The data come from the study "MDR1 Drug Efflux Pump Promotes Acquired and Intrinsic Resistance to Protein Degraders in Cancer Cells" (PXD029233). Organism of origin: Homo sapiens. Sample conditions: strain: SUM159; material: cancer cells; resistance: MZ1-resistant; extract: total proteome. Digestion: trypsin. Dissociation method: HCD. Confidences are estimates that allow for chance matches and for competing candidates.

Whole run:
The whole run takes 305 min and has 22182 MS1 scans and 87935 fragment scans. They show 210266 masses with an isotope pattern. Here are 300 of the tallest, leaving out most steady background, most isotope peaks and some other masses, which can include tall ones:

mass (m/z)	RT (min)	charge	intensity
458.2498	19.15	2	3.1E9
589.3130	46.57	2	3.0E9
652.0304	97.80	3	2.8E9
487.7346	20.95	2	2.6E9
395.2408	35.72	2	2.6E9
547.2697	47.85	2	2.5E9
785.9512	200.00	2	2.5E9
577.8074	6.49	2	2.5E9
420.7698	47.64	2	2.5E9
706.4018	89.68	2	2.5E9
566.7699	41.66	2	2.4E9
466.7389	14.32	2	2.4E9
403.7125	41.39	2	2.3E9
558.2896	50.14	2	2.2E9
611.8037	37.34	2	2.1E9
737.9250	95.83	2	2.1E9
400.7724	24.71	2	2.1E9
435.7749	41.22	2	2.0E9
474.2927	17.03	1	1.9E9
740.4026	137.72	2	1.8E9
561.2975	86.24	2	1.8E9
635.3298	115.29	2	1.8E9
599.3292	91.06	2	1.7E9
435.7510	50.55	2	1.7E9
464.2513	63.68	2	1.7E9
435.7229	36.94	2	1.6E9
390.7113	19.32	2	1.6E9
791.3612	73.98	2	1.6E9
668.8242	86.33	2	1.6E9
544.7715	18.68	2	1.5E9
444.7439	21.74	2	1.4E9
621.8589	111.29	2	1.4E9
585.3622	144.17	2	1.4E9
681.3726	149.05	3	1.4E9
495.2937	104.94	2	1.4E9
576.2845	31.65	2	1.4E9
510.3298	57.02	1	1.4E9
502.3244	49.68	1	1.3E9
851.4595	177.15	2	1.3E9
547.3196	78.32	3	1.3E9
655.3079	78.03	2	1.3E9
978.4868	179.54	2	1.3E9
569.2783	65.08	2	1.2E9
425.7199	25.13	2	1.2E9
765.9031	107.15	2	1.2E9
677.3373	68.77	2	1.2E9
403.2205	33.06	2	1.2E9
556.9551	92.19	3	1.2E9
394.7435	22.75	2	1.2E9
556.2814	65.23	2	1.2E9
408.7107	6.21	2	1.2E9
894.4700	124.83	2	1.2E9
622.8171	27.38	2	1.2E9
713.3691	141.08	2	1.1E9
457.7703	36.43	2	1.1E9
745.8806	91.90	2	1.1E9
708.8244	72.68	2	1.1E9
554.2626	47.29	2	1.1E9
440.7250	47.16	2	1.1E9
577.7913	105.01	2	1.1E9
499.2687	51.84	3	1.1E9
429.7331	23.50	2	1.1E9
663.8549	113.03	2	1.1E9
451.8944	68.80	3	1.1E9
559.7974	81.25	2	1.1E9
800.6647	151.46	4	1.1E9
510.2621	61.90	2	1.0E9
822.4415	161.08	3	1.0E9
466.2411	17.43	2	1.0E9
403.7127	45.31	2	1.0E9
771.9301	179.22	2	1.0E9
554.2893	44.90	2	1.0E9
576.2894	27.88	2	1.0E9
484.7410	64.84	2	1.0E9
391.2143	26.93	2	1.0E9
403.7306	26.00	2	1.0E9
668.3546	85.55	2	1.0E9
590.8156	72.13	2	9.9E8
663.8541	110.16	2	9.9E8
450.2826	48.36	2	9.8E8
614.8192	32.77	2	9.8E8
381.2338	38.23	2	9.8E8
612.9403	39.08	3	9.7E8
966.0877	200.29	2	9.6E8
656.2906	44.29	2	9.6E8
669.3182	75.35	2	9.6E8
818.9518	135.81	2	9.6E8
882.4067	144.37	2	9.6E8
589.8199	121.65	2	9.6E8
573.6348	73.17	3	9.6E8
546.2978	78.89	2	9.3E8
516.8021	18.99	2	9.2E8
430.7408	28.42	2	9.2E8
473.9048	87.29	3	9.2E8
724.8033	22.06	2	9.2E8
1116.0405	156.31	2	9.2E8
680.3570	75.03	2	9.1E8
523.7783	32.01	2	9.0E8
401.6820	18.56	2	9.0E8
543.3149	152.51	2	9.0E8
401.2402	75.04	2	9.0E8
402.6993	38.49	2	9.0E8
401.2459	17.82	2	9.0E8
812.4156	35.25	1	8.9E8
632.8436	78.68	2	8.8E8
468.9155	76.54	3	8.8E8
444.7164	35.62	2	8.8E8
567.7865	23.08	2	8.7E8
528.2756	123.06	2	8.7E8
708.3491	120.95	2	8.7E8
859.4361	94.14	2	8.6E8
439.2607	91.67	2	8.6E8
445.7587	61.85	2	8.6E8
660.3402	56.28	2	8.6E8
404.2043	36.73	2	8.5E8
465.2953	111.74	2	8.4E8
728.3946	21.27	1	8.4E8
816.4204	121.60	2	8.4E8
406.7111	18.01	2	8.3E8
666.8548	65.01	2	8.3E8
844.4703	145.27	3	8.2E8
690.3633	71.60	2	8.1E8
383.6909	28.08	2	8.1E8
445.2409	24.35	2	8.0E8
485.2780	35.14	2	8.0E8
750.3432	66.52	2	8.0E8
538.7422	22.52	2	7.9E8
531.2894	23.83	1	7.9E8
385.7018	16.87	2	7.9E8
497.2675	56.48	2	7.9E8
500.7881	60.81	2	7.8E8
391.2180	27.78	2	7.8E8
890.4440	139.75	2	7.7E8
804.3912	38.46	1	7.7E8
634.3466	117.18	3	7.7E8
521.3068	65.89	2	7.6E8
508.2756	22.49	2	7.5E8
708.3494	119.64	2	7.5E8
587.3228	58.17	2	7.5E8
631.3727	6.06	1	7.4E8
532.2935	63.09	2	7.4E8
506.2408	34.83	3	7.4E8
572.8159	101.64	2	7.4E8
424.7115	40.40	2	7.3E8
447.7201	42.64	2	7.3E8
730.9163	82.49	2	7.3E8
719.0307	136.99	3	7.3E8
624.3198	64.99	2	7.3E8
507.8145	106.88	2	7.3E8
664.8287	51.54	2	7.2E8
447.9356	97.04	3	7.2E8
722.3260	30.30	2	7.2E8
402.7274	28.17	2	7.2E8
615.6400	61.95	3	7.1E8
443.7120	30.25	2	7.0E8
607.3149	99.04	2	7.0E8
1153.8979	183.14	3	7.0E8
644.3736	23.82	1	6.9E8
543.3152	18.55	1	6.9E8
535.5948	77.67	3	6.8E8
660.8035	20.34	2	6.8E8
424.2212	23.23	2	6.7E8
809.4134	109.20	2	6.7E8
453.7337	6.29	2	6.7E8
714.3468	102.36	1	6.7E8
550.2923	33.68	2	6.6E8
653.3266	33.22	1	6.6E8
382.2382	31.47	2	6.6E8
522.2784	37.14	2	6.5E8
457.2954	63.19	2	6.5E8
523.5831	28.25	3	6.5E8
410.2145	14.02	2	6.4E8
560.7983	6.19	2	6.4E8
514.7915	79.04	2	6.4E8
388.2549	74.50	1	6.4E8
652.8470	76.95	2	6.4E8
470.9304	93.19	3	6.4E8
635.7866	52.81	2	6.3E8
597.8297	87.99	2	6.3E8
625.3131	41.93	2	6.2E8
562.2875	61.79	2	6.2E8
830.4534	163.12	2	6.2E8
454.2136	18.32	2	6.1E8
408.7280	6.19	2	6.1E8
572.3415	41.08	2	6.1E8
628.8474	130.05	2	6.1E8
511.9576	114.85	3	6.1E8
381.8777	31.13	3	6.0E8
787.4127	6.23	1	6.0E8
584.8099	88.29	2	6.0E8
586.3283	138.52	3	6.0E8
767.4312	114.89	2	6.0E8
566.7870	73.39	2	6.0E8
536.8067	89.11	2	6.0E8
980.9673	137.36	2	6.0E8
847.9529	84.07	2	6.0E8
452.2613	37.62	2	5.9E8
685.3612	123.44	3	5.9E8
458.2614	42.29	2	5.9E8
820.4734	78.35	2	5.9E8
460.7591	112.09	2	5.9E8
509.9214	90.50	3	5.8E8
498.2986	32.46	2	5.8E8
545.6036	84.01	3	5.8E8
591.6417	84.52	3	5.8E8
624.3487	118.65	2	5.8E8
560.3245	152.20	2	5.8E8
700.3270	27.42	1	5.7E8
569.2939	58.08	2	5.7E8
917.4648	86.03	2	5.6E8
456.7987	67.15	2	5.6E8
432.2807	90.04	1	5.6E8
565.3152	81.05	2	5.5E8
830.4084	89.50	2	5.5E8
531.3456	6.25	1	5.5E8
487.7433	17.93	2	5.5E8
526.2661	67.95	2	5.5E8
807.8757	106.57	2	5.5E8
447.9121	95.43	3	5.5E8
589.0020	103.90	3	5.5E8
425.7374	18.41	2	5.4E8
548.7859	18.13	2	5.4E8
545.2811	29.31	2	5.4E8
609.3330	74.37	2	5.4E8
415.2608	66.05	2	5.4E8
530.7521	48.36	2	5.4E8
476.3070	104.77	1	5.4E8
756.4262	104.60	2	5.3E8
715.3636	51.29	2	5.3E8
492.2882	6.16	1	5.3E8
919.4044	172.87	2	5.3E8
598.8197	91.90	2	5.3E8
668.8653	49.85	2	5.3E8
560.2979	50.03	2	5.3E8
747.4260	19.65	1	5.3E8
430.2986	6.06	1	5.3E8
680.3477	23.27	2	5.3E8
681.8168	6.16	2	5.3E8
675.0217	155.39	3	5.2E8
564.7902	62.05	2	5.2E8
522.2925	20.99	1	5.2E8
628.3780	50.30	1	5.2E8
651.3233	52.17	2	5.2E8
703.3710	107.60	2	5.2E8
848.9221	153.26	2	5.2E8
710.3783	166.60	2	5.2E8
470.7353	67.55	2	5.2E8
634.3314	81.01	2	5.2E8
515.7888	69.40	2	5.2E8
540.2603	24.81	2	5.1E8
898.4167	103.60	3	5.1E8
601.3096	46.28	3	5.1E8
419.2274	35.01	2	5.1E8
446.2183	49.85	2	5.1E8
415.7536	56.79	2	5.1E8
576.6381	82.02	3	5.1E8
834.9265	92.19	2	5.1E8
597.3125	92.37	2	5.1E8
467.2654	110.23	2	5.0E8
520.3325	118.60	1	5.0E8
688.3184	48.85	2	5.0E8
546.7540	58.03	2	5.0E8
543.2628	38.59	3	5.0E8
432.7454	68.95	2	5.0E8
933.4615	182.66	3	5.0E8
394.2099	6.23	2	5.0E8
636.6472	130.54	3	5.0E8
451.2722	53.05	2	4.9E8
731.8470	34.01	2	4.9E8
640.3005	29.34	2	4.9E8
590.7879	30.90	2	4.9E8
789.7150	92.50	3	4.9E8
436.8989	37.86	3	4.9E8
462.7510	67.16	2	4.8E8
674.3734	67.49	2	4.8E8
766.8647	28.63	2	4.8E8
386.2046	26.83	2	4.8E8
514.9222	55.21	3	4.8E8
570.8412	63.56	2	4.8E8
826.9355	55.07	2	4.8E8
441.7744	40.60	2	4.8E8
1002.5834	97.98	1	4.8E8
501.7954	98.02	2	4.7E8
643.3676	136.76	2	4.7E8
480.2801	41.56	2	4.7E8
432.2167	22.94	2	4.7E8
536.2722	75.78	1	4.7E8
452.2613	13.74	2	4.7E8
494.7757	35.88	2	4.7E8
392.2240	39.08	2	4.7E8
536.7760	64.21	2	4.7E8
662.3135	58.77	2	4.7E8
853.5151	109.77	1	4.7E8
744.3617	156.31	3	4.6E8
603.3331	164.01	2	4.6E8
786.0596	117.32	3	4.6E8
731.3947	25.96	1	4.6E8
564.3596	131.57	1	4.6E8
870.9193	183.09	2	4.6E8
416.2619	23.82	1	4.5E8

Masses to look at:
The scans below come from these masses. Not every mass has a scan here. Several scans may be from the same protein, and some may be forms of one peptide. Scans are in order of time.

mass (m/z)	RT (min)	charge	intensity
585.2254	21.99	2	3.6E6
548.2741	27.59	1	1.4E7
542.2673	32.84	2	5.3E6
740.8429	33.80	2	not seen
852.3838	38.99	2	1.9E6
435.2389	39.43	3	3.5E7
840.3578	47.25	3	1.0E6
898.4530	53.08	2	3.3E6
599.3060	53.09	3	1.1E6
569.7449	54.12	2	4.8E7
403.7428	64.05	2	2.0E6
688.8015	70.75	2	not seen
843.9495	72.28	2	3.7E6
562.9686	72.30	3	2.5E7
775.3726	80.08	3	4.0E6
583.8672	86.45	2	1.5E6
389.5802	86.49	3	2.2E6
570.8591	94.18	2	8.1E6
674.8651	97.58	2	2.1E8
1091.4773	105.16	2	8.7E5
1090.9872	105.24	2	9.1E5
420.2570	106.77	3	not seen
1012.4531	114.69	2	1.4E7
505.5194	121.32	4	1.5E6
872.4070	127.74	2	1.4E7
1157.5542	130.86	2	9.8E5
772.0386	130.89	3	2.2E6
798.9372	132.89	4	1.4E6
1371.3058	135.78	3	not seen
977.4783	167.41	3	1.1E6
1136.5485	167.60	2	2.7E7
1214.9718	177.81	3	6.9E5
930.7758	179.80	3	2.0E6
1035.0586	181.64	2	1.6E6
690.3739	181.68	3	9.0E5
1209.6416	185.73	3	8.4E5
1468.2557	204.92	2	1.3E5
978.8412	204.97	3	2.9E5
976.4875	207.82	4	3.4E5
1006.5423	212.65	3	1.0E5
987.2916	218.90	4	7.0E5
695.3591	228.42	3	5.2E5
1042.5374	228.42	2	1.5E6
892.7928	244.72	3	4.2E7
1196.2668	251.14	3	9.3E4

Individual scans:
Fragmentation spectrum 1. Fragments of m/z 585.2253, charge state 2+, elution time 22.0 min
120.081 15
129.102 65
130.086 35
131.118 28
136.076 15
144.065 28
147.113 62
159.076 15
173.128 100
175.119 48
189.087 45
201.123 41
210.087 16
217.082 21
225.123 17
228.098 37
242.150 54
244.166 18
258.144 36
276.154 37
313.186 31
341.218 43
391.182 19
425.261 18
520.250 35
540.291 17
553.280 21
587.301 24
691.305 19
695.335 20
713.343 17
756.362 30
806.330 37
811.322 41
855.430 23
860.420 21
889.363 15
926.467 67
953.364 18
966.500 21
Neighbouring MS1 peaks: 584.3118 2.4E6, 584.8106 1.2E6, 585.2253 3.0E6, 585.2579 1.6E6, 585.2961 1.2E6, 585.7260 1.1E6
Rank 1: DTM(ox)DNWDEK
Chance of being right: 0.99
From: Zinc finger CCCH domain-containing protein 15 (ZC3H15, Q8WU90)
Peaks accounted for: y1-H2O at 129.10, y1-NH3 at 130.09, y1 at 147.11, a2 at 189.09, b2 at 217.08, y2-H2O at 258.14, y2 at 276.15, y3 at 391.18, y5 at 691.31, y6 at 806.33, y7-CH4SO at 889.36, y7 at 953.36
Probably co-isolated: LQAVTDDHIR/2 at m/z 584.31, with y1 at 175.12, b2 at 242.15, b3 at 313.19, y3 at 425.26, y4 at 540.29, y6 at 756.36, y7 at 855.43, y8 at 926.47

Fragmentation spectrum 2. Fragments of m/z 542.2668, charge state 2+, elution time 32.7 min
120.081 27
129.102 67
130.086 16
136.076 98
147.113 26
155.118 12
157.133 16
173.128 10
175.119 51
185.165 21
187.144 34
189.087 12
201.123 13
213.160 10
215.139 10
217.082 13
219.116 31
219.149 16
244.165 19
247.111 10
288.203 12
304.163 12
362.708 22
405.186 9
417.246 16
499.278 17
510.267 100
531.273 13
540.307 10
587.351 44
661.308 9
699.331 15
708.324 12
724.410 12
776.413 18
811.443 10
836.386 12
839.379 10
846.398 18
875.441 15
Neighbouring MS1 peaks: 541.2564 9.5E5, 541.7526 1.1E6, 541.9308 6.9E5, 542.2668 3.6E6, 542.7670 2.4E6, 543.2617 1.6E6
Rank 1: (pyro)-QTM(ox)HGILER
Chance of being right: 0.99
From: Fructose-2,6-bisphosphatase TIGAR (TIGAR, Q9NQ88)
Peaks accounted for: y1 at 175.12, y2 at 304.16, y6^2+ at 362.71, y3 at 417.25, prec-CH4SO^2+ at 510.27, y5 at 587.35, y6 at 724.41

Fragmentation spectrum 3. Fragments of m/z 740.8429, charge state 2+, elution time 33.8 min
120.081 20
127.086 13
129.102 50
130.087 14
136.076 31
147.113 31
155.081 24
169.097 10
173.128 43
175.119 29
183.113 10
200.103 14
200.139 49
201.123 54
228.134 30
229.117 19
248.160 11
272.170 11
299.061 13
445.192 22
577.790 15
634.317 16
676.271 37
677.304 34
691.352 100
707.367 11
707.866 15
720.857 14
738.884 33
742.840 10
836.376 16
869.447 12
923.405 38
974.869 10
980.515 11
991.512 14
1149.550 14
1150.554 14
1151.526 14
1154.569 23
Rank 1: SLEDISSDSSNQAK
Chance of being right: 0.99
From: Synaptotagmin-like protein 2 (SYTL2, Q9HCH5)
Peaks accounted for: y1-H2O at 129.10, y1-NH3 at 130.09, y1 at 147.11, a2 at 173.13, b2-H2O at 183.11, y2-H2O at 200.14, b2 at 201.12, b4 at 445.19, y6 at 634.32, y8 at 836.38, y9 at 923.41, y11 at 1151.53

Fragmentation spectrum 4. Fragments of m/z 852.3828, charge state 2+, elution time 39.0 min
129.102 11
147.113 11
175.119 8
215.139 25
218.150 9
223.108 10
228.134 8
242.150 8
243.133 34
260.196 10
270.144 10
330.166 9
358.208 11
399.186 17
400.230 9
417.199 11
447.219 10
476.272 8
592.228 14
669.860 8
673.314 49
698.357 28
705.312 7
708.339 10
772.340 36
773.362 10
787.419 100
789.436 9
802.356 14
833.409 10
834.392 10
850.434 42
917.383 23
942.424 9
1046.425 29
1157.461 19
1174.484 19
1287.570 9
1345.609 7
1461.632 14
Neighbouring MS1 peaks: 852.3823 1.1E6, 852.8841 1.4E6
Rank 1: IESSLQEDEPENDAK
Chance of being right: 0.99
From: Complex I assembly factor TIMMDC1, mitochondrial (TIMMDC1, Q9NPL8)
Peaks accounted for: y1-H2O at 129.10, y1 at 147.11, a2 at 215.14, y2 at 218.15, int(LQ) at 242.15, b2 at 243.13, b3 at 330.17, b4-H2O at 399.19, b4 at 417.20, y4 at 447.22, y6 at 673.31, y7 at 802.36, y8 at 917.38, y9 at 1046.43, y10-NH3 at 1157.46, y10 at 1174.48, y11 at 1287.57, y13 at 1461.63

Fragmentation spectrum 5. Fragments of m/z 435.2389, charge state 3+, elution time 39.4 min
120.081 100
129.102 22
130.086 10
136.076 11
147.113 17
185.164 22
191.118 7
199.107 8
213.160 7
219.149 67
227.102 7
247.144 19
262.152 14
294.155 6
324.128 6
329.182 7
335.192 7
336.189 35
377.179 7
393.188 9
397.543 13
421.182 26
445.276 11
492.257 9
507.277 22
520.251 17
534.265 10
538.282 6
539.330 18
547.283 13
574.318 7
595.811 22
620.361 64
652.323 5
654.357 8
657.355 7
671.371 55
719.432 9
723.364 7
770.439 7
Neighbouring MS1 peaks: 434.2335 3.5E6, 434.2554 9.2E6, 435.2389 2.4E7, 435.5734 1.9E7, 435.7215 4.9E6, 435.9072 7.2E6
Rank 1: LPEGHVPEGAGLK
Chance of being right: 0.99
From: Protein AHNAK2 (AHNAK2, Q8IVF2)
Peaks accounted for: y1-H2O at 129.10, y1-NH3 at 130.09, y1 at 147.11, int(GHV) at 294.16, int(EGH) at 324.13, y7^2+ at 336.19, y12^3+ at 397.54, int(PEGH) at 421.18, y5 at 445.28, int(PEGHV) at 520.25, b5 at 534.27, y11-H2O^2+ at 538.28, y11^2+ at 547.28, y6 at 574.32, y12^2+ at 595.81, y7 at 671.37, y8 at 770.44
Probably co-isolated: FVIATSTK/2 at m/z 433.75, with b2 at 247.14, y3 at 335.19, y5 at 507.28, y6 at 620.36, y7 at 719.43

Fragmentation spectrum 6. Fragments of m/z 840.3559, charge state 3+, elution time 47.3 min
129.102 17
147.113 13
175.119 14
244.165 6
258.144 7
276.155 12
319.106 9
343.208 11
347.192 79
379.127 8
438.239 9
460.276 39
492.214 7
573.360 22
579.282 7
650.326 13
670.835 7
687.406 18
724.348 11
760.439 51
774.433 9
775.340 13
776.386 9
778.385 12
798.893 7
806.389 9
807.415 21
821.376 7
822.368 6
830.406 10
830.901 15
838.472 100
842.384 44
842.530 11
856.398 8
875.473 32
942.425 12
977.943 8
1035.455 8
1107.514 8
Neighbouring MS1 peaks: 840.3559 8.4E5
Rank 1: NGM(ox)EDAGDTEEFQSDPKPSQYR with an M+2 precursor
Chance of being right: 0.85
Other candidates: N(deam)GM(ox)EDAGDTEEFQSDPKPSQYR with an M+1 precursor [0.05]
The 1 Da shift has two readings: isotope or deamidation.
From: Synaptotagmin-like protein 2 (SYTL2, Q9HCH5)
Peaks accounted for, assuming the first: y1 at 175.12, b3 at 319.11, y7^2+ at 438.24, y5 at 650.33, y14^2+ at 856.40, y7 at 875.47, y16^2+ at 942.43, y17^2+ at 977.94, y18^2+ at 1035.46

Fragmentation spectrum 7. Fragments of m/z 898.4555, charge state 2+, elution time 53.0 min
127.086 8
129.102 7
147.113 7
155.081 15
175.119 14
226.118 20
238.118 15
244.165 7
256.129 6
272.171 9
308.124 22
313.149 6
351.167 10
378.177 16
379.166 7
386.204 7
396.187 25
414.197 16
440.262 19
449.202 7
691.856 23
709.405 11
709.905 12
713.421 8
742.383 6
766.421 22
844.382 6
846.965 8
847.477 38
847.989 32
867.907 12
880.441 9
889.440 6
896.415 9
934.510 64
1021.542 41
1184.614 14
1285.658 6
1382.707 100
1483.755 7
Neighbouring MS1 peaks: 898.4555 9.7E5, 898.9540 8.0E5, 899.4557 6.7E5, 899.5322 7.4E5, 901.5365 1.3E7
Rank 1: GPASTPTYSPAPTQPAPR
Chance of being right: 0.99
From: Coiled-coil and C2 domain-containing protein 1A (CC2D1A, Q6P1N0)
Peaks accounted for: a2 at 127.09, b2 at 155.08, y1 at 175.12, b3 at 226.12, int(PAS-H2O) at 238.12, int(PAS) at 256.13, y2 at 272.17, b4 at 313.15, a5 at 386.20, b5-H2O at 396.19, b5 at 414.20, y4 at 440.26, int(PTYS) at 449.20, y13^2+ at 691.86, y14^2+ at 742.38, y7 at 766.42, b9-H2O at 844.38, prec-H2O^2+ at 889.44, y9 at 934.51, y10 at 1021.54, y11 at 1184.61, y12 at 1285.66, y13 at 1382.71, y14 at 1483.76

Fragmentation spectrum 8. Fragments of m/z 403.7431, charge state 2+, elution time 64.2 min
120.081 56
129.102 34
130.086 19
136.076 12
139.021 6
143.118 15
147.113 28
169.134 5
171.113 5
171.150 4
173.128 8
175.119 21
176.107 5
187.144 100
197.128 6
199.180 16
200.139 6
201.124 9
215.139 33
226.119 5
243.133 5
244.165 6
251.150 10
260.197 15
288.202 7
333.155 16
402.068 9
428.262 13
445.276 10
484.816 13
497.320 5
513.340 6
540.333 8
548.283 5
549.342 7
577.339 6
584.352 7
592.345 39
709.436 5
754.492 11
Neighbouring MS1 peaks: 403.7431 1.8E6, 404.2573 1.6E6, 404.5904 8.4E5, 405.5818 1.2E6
Rank 1: TLFGQLK
Chance of being right: 0.90
From: Myotubularin-related protein 12 (MTMR12, Q9C0I1)
Peaks accounted for: Imm-F at 120.08, y1-H2O at 129.10, y1-NH3 at 130.09, y1 at 147.11, a2 at 187.14, b2-H2O at 197.13, b2 at 215.14, y2 at 260.20, int(FGQ) at 333.16, y4 at 445.28, y5 at 592.35

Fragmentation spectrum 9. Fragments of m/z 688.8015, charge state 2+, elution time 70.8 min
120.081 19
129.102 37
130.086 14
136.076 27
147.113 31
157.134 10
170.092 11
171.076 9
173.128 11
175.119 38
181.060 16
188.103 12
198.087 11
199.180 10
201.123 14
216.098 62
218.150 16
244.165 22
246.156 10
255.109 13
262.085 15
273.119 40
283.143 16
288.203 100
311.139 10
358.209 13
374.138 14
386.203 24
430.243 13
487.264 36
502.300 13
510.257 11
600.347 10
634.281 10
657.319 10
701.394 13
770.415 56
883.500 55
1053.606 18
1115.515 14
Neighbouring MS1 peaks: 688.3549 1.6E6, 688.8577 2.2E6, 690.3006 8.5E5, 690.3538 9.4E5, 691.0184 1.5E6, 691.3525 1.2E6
Rank 1: NM(ox)SGQWFYEAK
Chance of being right: 0.99
From: Synaptotagmin-like protein 2 (SYTL2, Q9HCH5)
Peaks accounted for: Imm-F at 120.08, y1-H2O at 129.10, y1-NH3 at 130.09, Imm-Y at 136.08, y1 at 147.11, b2-CH4SO at 198.09, y2-NH3 at 201.12, y2 at 218.15, b2 at 262.09, y4 at 510.26, y5 at 657.32, y9 at 1115.52

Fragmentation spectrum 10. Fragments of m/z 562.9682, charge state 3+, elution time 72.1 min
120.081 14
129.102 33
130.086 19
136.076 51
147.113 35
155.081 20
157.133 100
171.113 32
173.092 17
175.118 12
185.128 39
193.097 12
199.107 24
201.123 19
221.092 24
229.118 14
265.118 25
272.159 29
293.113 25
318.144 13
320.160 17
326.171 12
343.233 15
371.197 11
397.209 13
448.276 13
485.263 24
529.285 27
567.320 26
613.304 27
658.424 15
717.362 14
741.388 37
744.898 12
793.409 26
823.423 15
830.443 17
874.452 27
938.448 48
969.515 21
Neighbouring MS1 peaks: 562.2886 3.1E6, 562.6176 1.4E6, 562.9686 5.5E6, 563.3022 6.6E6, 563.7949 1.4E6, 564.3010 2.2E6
Rank 1: TPGYVVTPHTM(ox)NLLK
Chance of being right: 0.90
From: Glutamine--tRNA ligase (QARS1, P47897)
Peaks accounted for: y1-H2O at 129.10, y1-NH3 at 130.09, Imm-Y at 136.08, y1 at 147.11, a2 at 171.11, b2 at 199.11, int(PGY) at 318.14, int(GYV) at 320.16, y8^2+ at 485.26, y14^3+ at 529.29, y13^2+ at 744.90, y8 at 969.52

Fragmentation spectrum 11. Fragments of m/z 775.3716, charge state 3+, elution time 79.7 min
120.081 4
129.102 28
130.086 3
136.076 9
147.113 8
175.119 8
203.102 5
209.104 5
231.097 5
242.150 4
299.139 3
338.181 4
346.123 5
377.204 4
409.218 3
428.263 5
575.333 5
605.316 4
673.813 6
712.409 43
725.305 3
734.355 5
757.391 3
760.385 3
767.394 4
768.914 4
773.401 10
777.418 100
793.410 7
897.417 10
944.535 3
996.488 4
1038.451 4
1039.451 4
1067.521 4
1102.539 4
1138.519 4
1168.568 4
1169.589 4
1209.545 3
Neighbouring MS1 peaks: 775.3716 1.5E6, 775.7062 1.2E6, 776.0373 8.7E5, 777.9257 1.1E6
Rank 1: SAKPVGPEDM(ox)GATAVYELDTEK
Chance of being right: 0.90
From: E3 ubiquitin-protein ligase RNF113A (RNF113A, O15541)
Peaks accounted for: y1-H2O at 129.10, y1-NH3 at 130.09, Imm-Y at 136.08, y1 at 147.11, b5^2+ at 242.15, y3 at 377.20, y5 at 605.32, y6 at 734.36, y7 at 897.42, y8 at 996.49, y9 at 1067.52, b12-H2O at 1138.52, y10 at 1168.57

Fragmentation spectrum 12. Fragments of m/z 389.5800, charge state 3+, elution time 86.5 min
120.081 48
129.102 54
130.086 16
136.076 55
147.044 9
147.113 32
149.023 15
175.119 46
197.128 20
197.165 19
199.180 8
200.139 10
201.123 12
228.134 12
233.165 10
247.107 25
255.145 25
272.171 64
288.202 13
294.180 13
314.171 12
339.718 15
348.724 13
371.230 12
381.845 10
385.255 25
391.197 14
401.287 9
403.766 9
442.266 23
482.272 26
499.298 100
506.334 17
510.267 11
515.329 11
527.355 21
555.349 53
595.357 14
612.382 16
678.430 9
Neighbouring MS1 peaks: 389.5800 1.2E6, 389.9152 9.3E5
Rank 1: KIEALLNLPR
Chance of being right: 0.99
From: Complex I assembly factor TIMMDC1, mitochondrial (TIMMDC1, Q9NPL8)
Peaks accounted for: y1 at 175.12, int(LN-CO) at 200.14, int(LN) at 228.13, y2-NH3 at 255.15, y2 at 272.17, int(IEA) at 314.17, b3 at 371.23, y3 at 385.26, b4 at 442.27, y4-NH3 at 482.27, y4 at 499.30, a5 at 527.36, b5 at 555.35, y5-NH3 at 595.36, y5 at 612.38

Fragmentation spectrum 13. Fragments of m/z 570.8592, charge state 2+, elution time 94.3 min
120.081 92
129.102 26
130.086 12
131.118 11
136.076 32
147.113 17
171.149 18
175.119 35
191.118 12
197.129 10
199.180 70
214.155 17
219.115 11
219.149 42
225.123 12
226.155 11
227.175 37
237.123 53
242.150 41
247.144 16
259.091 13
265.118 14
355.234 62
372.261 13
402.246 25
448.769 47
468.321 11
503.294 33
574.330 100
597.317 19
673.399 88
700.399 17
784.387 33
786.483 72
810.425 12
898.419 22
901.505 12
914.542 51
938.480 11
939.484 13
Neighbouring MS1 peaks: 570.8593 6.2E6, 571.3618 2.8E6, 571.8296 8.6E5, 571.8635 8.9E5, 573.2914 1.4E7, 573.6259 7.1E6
Rank 1: ILQLVATGAVR
Chance of being right: 0.99
From: Glutamine--tRNA ligase (QARS1, P47897)
Peaks accounted for: y1 at 175.12, a2 at 199.18, int(LQ-CO) at 214.16, b2 at 227.18, int(LQ) at 242.15, b3 at 355.23, y4 at 402.25, y9-H2O^2+ at 448.77, b4 at 468.32, y5 at 503.29, y6 at 574.33, y7 at 673.40, y8 at 786.48, y9 at 914.54

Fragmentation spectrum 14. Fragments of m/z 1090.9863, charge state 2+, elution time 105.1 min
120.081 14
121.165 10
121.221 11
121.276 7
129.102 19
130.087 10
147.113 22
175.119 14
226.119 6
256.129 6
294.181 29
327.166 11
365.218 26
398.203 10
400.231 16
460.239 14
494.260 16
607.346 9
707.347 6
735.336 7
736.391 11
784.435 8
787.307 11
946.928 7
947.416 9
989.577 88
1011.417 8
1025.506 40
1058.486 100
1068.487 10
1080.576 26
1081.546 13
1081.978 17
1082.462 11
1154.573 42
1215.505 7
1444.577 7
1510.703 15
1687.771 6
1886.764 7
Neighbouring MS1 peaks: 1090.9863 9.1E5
Rank 1: TADRQYM(ox)EGFNDELEAFK with an M+1 precursor
Chance of being right: 0.99
From: Hsp90 co-chaperone Cdc37 (CDC37, Q16543)
Peaks accounted for: Imm-F at 120.08, y1-H2O at 129.10, y1-NH3 at 130.09, y1 at 147.11, y2 at 294.18, y3 at 365.22, y4 at 494.26, y5 at 607.35, a6 at 707.35, b6 at 735.34, y6 at 736.39, b13^2+ at 787.31, y15^2+ at 946.93, b8-CH4SO at 947.42, b8 at 1011.42, prec-CH4SO^2+ at 1058.49, prec-NH3^2+ at 1081.98, b10 at 1215.51, b12 at 1444.58, b16 at 1886.76

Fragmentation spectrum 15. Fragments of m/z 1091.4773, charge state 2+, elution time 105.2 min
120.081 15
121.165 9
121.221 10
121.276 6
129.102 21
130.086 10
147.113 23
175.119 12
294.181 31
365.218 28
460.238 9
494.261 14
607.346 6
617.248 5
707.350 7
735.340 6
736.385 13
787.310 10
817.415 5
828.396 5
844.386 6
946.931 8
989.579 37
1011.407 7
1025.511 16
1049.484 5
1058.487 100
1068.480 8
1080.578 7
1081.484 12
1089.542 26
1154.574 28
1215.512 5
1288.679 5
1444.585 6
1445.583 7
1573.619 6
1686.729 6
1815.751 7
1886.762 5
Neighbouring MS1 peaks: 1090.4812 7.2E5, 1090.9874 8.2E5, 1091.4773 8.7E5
Rank 1: TADRQYM(ox)EGFNDELEAFK with an M+2 precursor
Chance of being right: 0.90
From: Hsp90 co-chaperone Cdc37 (CDC37, Q16543)
Peaks accounted for: Imm-F at 120.08, y1-H2O at 129.10, y1-NH3 at 130.09, y1 at 147.11, y2 at 294.18, y3 at 365.22, y4 at 494.26, y5 at 607.35, a6 at 707.35, b6 at 735.34, y6 at 736.39, b13^2+ at 787.31, y15^2+ at 946.93, b8 at 1011.41, prec-CH4SO^2+ at 1058.49, prec-H2O^2+ at 1081.48, b10 at 1215.51, b12 at 1444.59, b12 M+1 at 1445.58, b13 at 1573.62, b15 at 1815.75, b16 at 1886.76

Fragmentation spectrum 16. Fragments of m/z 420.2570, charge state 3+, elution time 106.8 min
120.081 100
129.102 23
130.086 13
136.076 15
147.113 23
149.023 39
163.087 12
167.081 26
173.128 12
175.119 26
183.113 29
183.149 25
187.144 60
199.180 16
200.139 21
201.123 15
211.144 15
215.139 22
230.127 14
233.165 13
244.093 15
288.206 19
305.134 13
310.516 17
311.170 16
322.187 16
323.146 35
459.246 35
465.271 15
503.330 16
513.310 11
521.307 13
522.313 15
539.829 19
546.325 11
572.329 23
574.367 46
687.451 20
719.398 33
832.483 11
Rank 1: TLENLLASIRK with an M+1 precursor
Chance of being right: 0.99
From: Coiled-coil and C2 domain-containing protein 1A (CC2D1A, Q6P1N0)
Peaks accounted for: y1-H2O at 129.10, y1-NH3 at 130.09, y1 at 147.11, a2 at 187.14, y3-NH3^2+ at 200.14, b2 at 215.14, y4 at 503.33, y9-H2O^2+ at 513.31, y9^2+ at 522.31, y5 at 574.37, y6 at 687.45

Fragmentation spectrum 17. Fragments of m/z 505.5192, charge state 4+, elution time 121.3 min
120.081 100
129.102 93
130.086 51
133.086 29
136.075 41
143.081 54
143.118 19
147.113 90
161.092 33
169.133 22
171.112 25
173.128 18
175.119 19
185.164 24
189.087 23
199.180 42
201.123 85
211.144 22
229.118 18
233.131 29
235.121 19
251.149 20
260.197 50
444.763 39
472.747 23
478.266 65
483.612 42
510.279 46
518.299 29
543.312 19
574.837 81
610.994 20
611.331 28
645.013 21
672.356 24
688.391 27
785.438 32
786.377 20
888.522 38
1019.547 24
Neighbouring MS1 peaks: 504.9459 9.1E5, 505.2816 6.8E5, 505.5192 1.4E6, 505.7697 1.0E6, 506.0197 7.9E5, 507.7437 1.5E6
Rank 1: STDYHGLLLPHIEGPEIK
Chance of being right: 0.90
From: Myotubularin-related protein 12 (MTMR12, Q9C0I1)
Peaks accounted for: y1-H2O at 129.10, y1-NH3 at 130.09, Imm-Y at 136.08, y1 at 147.11, a2 at 161.09, b2 at 189.09, y2 at 260.20, y9^2+ at 510.28, y14^3+ at 518.30, y5 at 543.31, y16^3+ at 610.99, y16^3+ M+1 at 611.33, y6 at 672.36, y7 at 785.44, y9 at 1019.55

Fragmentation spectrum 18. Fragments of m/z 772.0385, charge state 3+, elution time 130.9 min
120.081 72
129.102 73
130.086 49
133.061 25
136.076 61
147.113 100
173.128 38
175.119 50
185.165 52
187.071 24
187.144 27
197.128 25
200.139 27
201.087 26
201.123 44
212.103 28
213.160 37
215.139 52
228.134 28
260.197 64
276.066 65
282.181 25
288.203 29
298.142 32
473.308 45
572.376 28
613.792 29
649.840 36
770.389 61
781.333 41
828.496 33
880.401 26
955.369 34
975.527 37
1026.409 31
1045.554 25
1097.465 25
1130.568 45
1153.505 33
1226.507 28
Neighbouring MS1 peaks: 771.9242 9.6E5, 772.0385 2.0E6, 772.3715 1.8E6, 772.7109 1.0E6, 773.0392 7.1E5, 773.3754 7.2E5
Rank 1: NPGVGNGDDEAAELM(ox)QQVNVLK
Chance of being right: 0.99
From: Microtubule-associated protein RP/EB family member 1 (MAPRE1, Q15691)
Peaks accounted for: y1-H2O at 129.10, y1-NH3 at 130.09, y1 at 147.11, b2 at 212.10, y2 at 260.20, y4 at 473.31, y5 at 572.38, y7 at 828.50, b10 at 955.37, y8 at 975.53, b11 at 1026.41, b12 at 1097.47, b13 at 1226.51

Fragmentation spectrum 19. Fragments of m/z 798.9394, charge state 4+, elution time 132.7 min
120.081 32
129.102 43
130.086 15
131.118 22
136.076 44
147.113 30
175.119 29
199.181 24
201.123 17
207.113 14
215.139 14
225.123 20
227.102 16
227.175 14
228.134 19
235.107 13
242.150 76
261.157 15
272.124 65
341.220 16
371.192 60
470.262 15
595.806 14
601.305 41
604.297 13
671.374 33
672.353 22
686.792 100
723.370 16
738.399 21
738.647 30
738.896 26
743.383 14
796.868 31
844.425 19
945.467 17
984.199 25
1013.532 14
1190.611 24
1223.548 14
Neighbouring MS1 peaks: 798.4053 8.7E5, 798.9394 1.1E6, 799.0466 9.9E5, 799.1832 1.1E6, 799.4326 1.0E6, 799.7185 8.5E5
Rank 1: IQPPSAQLEVQAGQVDVKLPEGHVPEGAGLK with an M+1 precursor
Chance of being right: 0.50
Other candidates: IQPPSAQ(deam)LEVQAGQVDVKLPEGHVPEGAGLK [0.10]
The 1 Da shift has two readings: isotope or deamidation.
From: Protein AHNAK2 (AHNAK2, Q8IVF2), if the peptide is right
Peaks accounted for, assuming the first: y1-H2O at 129.10, y1-NH3 at 130.09, y1 at 147.11, b2-NH3 at 225.12, b2 at 242.15, int(QLE) at 371.19, int(QLEV) at 470.26, y12^2+ at 595.81, y7 at 671.37, y29^4+ at 738.40, y29^4+ M+1 at 738.65, y29^4+ M+2 at 738.90, y29^3+ at 984.20, y12 at 1190.61

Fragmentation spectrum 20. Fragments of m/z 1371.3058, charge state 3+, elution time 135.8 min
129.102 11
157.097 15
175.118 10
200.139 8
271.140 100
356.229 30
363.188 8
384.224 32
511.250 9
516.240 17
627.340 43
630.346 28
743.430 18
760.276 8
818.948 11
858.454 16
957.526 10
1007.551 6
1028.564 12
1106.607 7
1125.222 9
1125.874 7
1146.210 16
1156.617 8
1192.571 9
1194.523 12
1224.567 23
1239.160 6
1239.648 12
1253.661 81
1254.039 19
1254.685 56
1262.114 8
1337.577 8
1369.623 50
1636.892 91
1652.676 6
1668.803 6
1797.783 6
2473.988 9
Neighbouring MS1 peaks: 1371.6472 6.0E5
Rank 1: no reliable match

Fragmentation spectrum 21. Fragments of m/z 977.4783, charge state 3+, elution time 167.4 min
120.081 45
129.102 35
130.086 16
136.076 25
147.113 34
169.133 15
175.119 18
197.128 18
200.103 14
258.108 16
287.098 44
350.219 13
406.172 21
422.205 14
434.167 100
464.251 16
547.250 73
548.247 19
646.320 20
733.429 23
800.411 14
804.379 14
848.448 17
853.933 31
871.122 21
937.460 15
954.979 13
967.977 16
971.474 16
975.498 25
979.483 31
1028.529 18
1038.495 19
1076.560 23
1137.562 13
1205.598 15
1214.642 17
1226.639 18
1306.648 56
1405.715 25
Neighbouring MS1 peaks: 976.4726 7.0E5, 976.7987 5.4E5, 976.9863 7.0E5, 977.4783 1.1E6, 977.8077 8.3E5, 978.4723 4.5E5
Rank 1: SVADGQESTPPTPAPTSGIVGALM(ox)EVM(ox)QK
Chance of being right: 0.60
From: Actin nucleation-promoting factor WASL (WASL, O00401), if the peptide is right
Peaks accounted for: y1-H2O at 129.10, y1-NH3 at 130.09, y1 at 147.11, y3 at 422.21, prec-H2O^3+ at 971.47, y20^2+ at 1028.53, y9 at 1038.50, y10 at 1137.56

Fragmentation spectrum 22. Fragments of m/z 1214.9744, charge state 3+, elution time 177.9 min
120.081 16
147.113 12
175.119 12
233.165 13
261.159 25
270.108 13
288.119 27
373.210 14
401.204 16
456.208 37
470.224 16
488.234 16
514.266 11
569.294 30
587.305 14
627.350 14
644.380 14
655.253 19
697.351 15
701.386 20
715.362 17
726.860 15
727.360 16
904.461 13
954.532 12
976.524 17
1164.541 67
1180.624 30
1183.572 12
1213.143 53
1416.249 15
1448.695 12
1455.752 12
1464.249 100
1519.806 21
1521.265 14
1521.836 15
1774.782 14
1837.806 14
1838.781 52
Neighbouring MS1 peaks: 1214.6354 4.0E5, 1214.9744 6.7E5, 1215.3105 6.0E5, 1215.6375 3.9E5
Rank 1: ATDLSVQPPSADLEVQAGQVDVKLPEGPVPEGASLK with an M+1 precursor
Chance of being right: 0.75
Other candidates: ATDLSVQPPSADLEVQAGQ(deam)VDVKLPEGPVPEGASLK [0.05]; ATDLSVQPPSADLEVQ(deam)AGQVDVKLPEGPVPEGASLK [0.05]
From: Protein AHNAK2 (AHNAK2, Q8IVF2)
Peaks accounted for, assuming the first: y1 at 147.11, b3-H2O at 270.11, b3 at 288.12, a4 at 373.21, b4 at 401.20, b5-H2O at 470.22, b5 at 488.23, b6-H2O at 569.29, b6 at 587.31, b7-H2O at 697.35, y7 at 701.39, b7 at 715.36, y10 at 954.53, b12-H2O at 1164.54, y12 at 1180.62, y29-NH3^2+ at 1455.75, y29^2+ at 1464.25, b30^2+ at 1519.81

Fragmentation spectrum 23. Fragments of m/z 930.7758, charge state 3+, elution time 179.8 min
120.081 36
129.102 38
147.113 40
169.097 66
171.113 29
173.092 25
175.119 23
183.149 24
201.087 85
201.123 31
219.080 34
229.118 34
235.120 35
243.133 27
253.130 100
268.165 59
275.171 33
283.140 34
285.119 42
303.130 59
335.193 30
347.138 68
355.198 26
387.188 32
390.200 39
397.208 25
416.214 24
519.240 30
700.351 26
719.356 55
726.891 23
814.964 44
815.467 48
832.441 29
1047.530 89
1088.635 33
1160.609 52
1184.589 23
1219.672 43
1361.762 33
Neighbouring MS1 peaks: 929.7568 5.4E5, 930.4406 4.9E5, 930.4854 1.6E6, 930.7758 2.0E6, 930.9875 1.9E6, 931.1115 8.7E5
Rank 1: unassigned

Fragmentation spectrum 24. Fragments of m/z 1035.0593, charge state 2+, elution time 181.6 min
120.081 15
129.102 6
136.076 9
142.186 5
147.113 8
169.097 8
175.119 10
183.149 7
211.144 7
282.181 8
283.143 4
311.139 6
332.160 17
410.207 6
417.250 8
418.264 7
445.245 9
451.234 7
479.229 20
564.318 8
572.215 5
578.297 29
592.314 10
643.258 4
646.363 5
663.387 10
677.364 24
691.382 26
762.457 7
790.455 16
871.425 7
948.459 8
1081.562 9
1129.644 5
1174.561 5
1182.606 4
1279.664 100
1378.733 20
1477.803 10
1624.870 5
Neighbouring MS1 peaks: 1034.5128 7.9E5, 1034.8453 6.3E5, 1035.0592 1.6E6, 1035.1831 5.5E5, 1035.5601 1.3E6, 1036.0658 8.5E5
Rank 1: LPAYFVVPTPLPEENVQR
Chance of being right: 0.99
From: Myotubularin-related protein 12 (MTMR12, Q9C0I1)
Peaks accounted for: Imm-F at 120.08, Imm-Y at 136.08, int(PA) at 169.10, y1 at 175.12, a2 at 183.15, b2 at 211.14, b3 at 282.18, int(YF-CO) at 283.14, int(YF) at 311.14, int(PAY) at 332.16, int(YFV) at 410.21, a4 at 417.25, b4 at 445.25, int(PAYF) at 479.23, a5 at 564.32, int(PAYFV) at 578.30, b5 at 592.31, a6 at 663.39, int(PAYFVV) at 677.36, b6 at 691.38, a7 at 762.46, b7 at 790.46, y7 at 871.43, y9 at 1081.56, y10 at 1182.61, y11 at 1279.66, y12 at 1378.73, y13 at 1477.80, y14 at 1624.87

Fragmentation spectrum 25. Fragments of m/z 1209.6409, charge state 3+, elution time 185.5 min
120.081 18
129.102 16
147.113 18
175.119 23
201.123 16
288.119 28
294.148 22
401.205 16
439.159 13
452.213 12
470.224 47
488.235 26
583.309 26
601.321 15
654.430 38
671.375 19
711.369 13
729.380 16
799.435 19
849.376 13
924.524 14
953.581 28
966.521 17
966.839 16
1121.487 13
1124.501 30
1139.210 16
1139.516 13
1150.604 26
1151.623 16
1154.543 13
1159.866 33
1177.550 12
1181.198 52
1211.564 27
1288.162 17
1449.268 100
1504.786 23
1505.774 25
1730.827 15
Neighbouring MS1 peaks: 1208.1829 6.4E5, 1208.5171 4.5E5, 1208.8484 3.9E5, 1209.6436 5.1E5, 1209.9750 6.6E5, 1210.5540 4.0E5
Rank 1: ATDLSIQPPSADLEVQAGQVDVKLPEGPVPEGAGLK with an M+1 precursor
Chance of being right: 0.90
From: Protein AHNAK2 (AHNAK2, Q8IVF2)
Peaks accounted for: y1-H2O at 129.10, y1 at 147.11, int(LS) at 201.12, b3 at 288.12, b4 at 401.21, b5-H2O at 470.22, b5 at 488.24, b6-H2O at 583.31, b6 at 601.32, y7 at 671.38, b7-H2O at 711.37, b7 at 729.38, y10 at 924.52, y12 at 1150.60, y29^2+ at 1449.27, y30-NH3^2+ at 1504.79

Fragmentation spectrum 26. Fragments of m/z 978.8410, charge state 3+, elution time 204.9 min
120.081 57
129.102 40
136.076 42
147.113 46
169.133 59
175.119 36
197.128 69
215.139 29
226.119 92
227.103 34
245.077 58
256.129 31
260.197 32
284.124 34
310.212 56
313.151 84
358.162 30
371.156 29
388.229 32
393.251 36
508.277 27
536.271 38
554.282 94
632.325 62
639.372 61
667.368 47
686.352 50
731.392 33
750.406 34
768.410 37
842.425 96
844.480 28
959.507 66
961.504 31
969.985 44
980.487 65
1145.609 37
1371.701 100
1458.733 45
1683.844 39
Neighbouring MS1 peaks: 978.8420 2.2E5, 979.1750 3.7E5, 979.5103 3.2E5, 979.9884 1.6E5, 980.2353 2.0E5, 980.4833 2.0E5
Rank 1: EDLPVITIDPASPQSPESVDLVNEELK
Chance of being right: 0.90
From: Sodium/hydrogen exchanger 1 (SLC9A1, P19634)
Peaks accounted for: y1-H2O at 129.10, y1 at 147.11, int(PV-CO) at 169.13, int(PV) at 197.13, int(IT) at 215.14, int(PQ) at 226.12, int(PE) at 227.10, b2 at 245.08, int(PAS) at 256.13, y2 at 260.20, int(DPA) at 284.12, int(LPV) at 310.21, int(SPQ) at 313.15, b3 at 358.16, int(DPAS) at 371.16, b5-H2O at 536.27, b5 at 554.28, y5 at 632.33, a6 at 639.37, b6 at 667.37, y12^2+ at 686.35, y6 at 731.39, b7-H2O at 750.41, b7 at 768.41, y15^2+ at 842.43, y7 at 844.48, y8 at 959.51, y18^2+ at 969.99, y10 at 1145.61, y12 at 1371.70, y13 at 1458.73, y15 at 1683.84

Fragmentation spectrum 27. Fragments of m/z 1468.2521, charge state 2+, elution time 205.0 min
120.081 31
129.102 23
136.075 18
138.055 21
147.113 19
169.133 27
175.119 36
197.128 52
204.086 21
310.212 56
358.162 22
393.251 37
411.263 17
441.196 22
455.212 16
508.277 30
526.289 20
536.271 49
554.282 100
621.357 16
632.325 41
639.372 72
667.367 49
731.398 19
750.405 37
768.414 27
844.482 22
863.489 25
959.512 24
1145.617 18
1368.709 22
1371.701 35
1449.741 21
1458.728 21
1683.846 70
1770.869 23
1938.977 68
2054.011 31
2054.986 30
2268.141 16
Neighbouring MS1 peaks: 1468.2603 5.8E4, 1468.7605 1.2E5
Rank 1: EDLPVITIDPASPQSPESVDLVNEELK with an M+1 precursor
Chance of being right: 0.99
From: Sodium/hydrogen exchanger 1 (SLC9A1, P19634)
Peaks accounted for: y1-H2O at 129.10, y1 at 147.11, int(PV-CO) at 169.13, int(PV) at 197.13, int(LPV) at 310.21, b3 at 358.16, int(PVIT) at 411.26, b4 at 455.21, a5 at 526.29, b5-H2O at 536.27, b5 at 554.28, y5 at 632.33, a6 at 639.37, b6 at 667.37, y6 at 731.40, b7-H2O at 750.41, b7 at 768.41, y7 at 844.48, b8-H2O at 863.49, y8 at 959.51, y10 at 1145.62, y12 at 1371.70, y13 at 1458.73, y15 at 1683.85, y16 at 1770.87, y18 at 1938.98, y19 at 2054.01, y21 at 2268.14

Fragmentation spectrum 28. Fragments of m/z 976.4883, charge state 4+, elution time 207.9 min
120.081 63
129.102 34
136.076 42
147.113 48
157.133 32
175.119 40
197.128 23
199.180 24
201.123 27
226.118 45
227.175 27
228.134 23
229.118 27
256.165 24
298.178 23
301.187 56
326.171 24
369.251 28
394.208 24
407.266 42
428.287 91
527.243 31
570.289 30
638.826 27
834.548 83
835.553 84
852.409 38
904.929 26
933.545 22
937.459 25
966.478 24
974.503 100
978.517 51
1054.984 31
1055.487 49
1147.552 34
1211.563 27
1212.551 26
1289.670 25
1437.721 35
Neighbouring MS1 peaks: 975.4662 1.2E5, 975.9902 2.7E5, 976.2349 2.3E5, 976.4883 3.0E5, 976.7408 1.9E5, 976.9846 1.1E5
Rank 1: ALPQSVDPLDIETVEAINWGLDSYSHKEDASAFPGK with an M+3 precursor
Chance of being right: 0.55
From: FHF complex subunit HOOK interacting protein 2A (FHIP2A, Q5W0V3), if the peptide is right
Peaks accounted for: Imm-F at 120.08, y1-H2O at 129.10, Imm-Y at 136.08, y1 at 147.11, a2 at 157.13, y3 at 301.19, int(DPL) at 326.17, int(PQSVD) at 527.24, y17^2+ at 904.93, y19^2+ at 1054.98, y19^2+ M+1 at 1055.49, y22^2+ at 1211.56

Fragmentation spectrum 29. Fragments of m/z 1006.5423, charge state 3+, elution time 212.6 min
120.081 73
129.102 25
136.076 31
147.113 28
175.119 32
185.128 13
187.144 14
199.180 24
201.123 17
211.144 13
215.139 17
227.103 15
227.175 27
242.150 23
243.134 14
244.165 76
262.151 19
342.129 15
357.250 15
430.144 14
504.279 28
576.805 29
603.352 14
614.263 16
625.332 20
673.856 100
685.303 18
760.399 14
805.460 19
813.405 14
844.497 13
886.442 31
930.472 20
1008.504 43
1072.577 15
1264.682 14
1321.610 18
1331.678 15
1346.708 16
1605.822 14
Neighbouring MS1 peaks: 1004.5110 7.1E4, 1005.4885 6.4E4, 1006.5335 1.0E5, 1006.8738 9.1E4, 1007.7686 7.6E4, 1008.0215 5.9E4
Rank 1: unidentified

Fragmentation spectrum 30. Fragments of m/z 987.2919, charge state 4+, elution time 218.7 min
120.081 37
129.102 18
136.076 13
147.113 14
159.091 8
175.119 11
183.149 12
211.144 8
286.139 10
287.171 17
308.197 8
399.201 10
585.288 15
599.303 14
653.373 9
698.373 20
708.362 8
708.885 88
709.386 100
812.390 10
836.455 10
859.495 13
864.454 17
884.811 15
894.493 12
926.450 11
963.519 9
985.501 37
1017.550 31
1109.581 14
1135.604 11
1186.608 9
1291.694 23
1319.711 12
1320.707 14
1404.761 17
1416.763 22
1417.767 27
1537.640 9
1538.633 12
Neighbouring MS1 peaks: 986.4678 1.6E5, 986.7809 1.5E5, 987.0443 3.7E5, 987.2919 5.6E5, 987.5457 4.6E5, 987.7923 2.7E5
Rank 1: AVDVAELPVPPGFPPIQGLEATKPTQQSLVGVLETAM(ox)K with an M+2 precursor
Chance of being right: 0.75
Other candidates: AVDVAELPVPPGFPPIQGLEATKPTQ(deam)QSLVGVLETAM(ox)K with an M+1 precursor [0.15]
The 1 Da shift has two readings: isotope or deamidation.
From: Coiled-coil and C2 domain-containing protein 1A (CC2D1A, Q6P1N0)
Peaks accounted for, assuming the first: Imm-F at 120.08, y1-H2O at 129.10, y1 at 147.11, b3 at 286.14, int(PPI) at 308.20, int(PPGF) at 399.20, b6 at 585.29, b7 at 698.37, y6 at 708.36, y8 at 864.45, y25^3+ at 884.81, b9 at 894.49, y9 at 963.52, y29^3+ at 1017.55, y12 at 1291.69

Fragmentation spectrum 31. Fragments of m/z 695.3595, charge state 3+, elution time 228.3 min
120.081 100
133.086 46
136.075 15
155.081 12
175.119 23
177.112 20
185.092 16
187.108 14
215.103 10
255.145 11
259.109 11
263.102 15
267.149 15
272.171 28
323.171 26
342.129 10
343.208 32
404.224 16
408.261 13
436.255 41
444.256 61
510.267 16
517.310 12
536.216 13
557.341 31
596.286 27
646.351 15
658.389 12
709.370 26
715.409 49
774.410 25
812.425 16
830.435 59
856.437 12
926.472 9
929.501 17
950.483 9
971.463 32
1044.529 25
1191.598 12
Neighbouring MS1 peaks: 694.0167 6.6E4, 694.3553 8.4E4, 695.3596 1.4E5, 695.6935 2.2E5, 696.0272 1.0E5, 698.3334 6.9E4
Rank 1: (ac)-AAPGPALC(cam)LFDVDGTLTAPR
Chance of being right: 0.90
From: Phosphomannomutase 2 (PMM2, O15305)
Peaks accounted for: Imm-F at 120.08, int(PG) at 155.08, y1 at 175.12, b2 at 185.09, int(DV-CO) at 187.11, int(DV) at 215.10, y2-NH3 at 255.15, int(FD) at 263.10, y2 at 272.17, int(APGP) at 323.17, y3 at 343.21, int(PGPAL) at 436.26, y4 at 444.26, int(C(cam)LFD) at 536.22, y5 at 557.34, int(PGPALC(cam)) at 596.29, y6 at 658.39, y7 at 715.41, y8-H2O at 812.43, y8 at 830.44, y9 at 929.50, y18^2+ at 950.48, y10 at 1044.53, y11 at 1191.60

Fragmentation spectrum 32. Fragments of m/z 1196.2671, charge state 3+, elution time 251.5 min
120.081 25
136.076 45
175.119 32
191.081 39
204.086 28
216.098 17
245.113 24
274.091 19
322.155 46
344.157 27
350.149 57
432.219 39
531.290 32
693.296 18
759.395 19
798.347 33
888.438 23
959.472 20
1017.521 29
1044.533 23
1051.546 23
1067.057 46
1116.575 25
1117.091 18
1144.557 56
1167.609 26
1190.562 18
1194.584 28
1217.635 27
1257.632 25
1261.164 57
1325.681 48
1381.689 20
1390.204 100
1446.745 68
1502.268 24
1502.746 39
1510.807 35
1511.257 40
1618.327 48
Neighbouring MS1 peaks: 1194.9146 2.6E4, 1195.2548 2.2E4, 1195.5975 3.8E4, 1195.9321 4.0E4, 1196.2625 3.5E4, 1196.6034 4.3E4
Rank 1: no peptide assigned

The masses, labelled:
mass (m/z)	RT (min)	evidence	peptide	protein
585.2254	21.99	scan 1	DTM(ox)DNWDEK	ZC3H15
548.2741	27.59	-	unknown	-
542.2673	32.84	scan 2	(pyro)-QTM(ox)HGILER	TIGAR
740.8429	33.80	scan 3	SLEDISSDSSNQAK	SYTL2
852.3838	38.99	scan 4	IESSLQEDEPENDAK	TIMMDC1
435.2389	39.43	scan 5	LPEGHVPEGAGLK	AHNAK2
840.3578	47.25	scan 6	NGM(ox)EDAGDTEEFQSDPKPSQYR with an M+2 precursor	SYTL2
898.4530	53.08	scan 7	GPASTPTYSPAPTQPAPR	CC2D1A
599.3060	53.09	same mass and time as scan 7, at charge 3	GPASTPTYSPAPTQPAPR	CC2D1A
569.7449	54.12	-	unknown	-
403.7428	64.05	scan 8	TLFGQLK	MTMR12
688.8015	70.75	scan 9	NM(ox)SGQWFYEAK	SYTL2
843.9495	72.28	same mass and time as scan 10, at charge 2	TPGYVVTPHTM(ox)NLLK	QARS1
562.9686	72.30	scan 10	TPGYVVTPHTM(ox)NLLK	QARS1
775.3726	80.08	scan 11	SAKPVGPEDM(ox)GATAVYELDTEK	RNF113A
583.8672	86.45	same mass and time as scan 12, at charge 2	KIEALLNLPR	TIMMDC1
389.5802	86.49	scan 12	KIEALLNLPR	TIMMDC1
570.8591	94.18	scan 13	ILQLVATGAVR	QARS1
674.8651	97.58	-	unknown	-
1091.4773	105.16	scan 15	TADRQYM(ox)EGFNDELEAFK with an M+2 precursor	CDC37
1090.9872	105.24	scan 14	TADRQYM(ox)EGFNDELEAFK with an M+1 precursor	CDC37
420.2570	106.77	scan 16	TLENLLASIRK with an M+1 precursor	CC2D1A
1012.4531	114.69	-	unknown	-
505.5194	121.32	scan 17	STDYHGLLLPHIEGPEIK	MTMR12
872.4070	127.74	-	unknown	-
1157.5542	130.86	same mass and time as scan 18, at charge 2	NPGVGNGDDEAAELM(ox)QQVNVLK	MAPRE1
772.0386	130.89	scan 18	NPGVGNGDDEAAELM(ox)QQVNVLK	MAPRE1
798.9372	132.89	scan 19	IQPPSAQLEVQAGQVDVKLPEGHVPEGAGLK with an M+1 precursor (only a guess)	AHNAK2, if the peptide is right
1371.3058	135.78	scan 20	unknown	-
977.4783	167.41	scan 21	SVADGQESTPPTPAPTSGIVGALM(ox)EVM(ox)QK (uncertain)	WASL, if the peptide is right
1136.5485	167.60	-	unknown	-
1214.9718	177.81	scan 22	ATDLSVQPPSADLEVQAGQVDVKLPEGPVPEGASLK with an M+1 precursor (modification uncertain)	AHNAK2
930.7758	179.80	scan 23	unknown	-
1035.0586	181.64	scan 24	LPAYFVVPTPLPEENVQR	MTMR12
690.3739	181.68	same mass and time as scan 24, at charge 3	LPAYFVVPTPLPEENVQR	MTMR12
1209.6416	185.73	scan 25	ATDLSIQPPSADLEVQAGQVDVKLPEGPVPEGAGLK with an M+1 precursor	AHNAK2
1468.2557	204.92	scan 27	EDLPVITIDPASPQSPESVDLVNEELK with an M+1 precursor	SLC9A1
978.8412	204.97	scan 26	EDLPVITIDPASPQSPESVDLVNEELK	SLC9A1
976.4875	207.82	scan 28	ALPQSVDPLDIETVEAINWGLDSYSHKEDASAFPGK with an M+3 precursor (uncertain)	FHIP2A, if the peptide is right
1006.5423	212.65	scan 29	unknown	-
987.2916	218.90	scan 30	AVDVAELPVPPGFPPIQGLEATKPTQQSLVGVLETAM(ox)K with an M+2 precursor (uncertain)	CC2D1A
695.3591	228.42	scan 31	(ac)-AAPGPALC(cam)LFDVDGTLTAPR	PMM2
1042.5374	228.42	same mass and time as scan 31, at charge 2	(ac)-AAPGPALC(cam)LFDVDGTLTAPR	PMM2
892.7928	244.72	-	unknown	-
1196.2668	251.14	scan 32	unknown	-

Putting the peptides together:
- Scans 3, 6 and 9: 3 peptides of Synaptotagmin-like protein 2 (SYTL2, Q9HCH5). These scans cover residues 48-58, 366-387 and 511-524 of its 934 residues.
- Scans 4 and 12: 2 peptides of Complex I assembly factor TIMMDC1, mitochondrial (TIMMDC1, Q9NPL8). These scans cover residues 250-274 of its 285 residues.
- Scans 5, 22 and 25: 3 peptides of Protein AHNAK2 (AHNAK2, Q8IVF2). These scans cover residues 2056-2068, 2528-2563 and 4013-4048 of its 5795 residues. Scan 19 may belong here too.
- Scans 7, 16 and 30: 3 peptides of Coiled-coil and C2 domain-containing protein 1A (CC2D1A, Q6P1N0). These scans cover residues 172-182, 200-217 and 397-434 of its 951 residues.
- Scans 8, 17 and 24: 3 peptides of Myotubularin-related protein 12 (MTMR12, Q9C0I1). These scans cover residues 127-133, 239-256 and 620-637 of its 747 residues.
- Scans 10 and 13: 2 peptides of Glutamine--tRNA ligase (QARS1, P47897). These scans cover residues 240-254 and 499-509 of its 775 residues.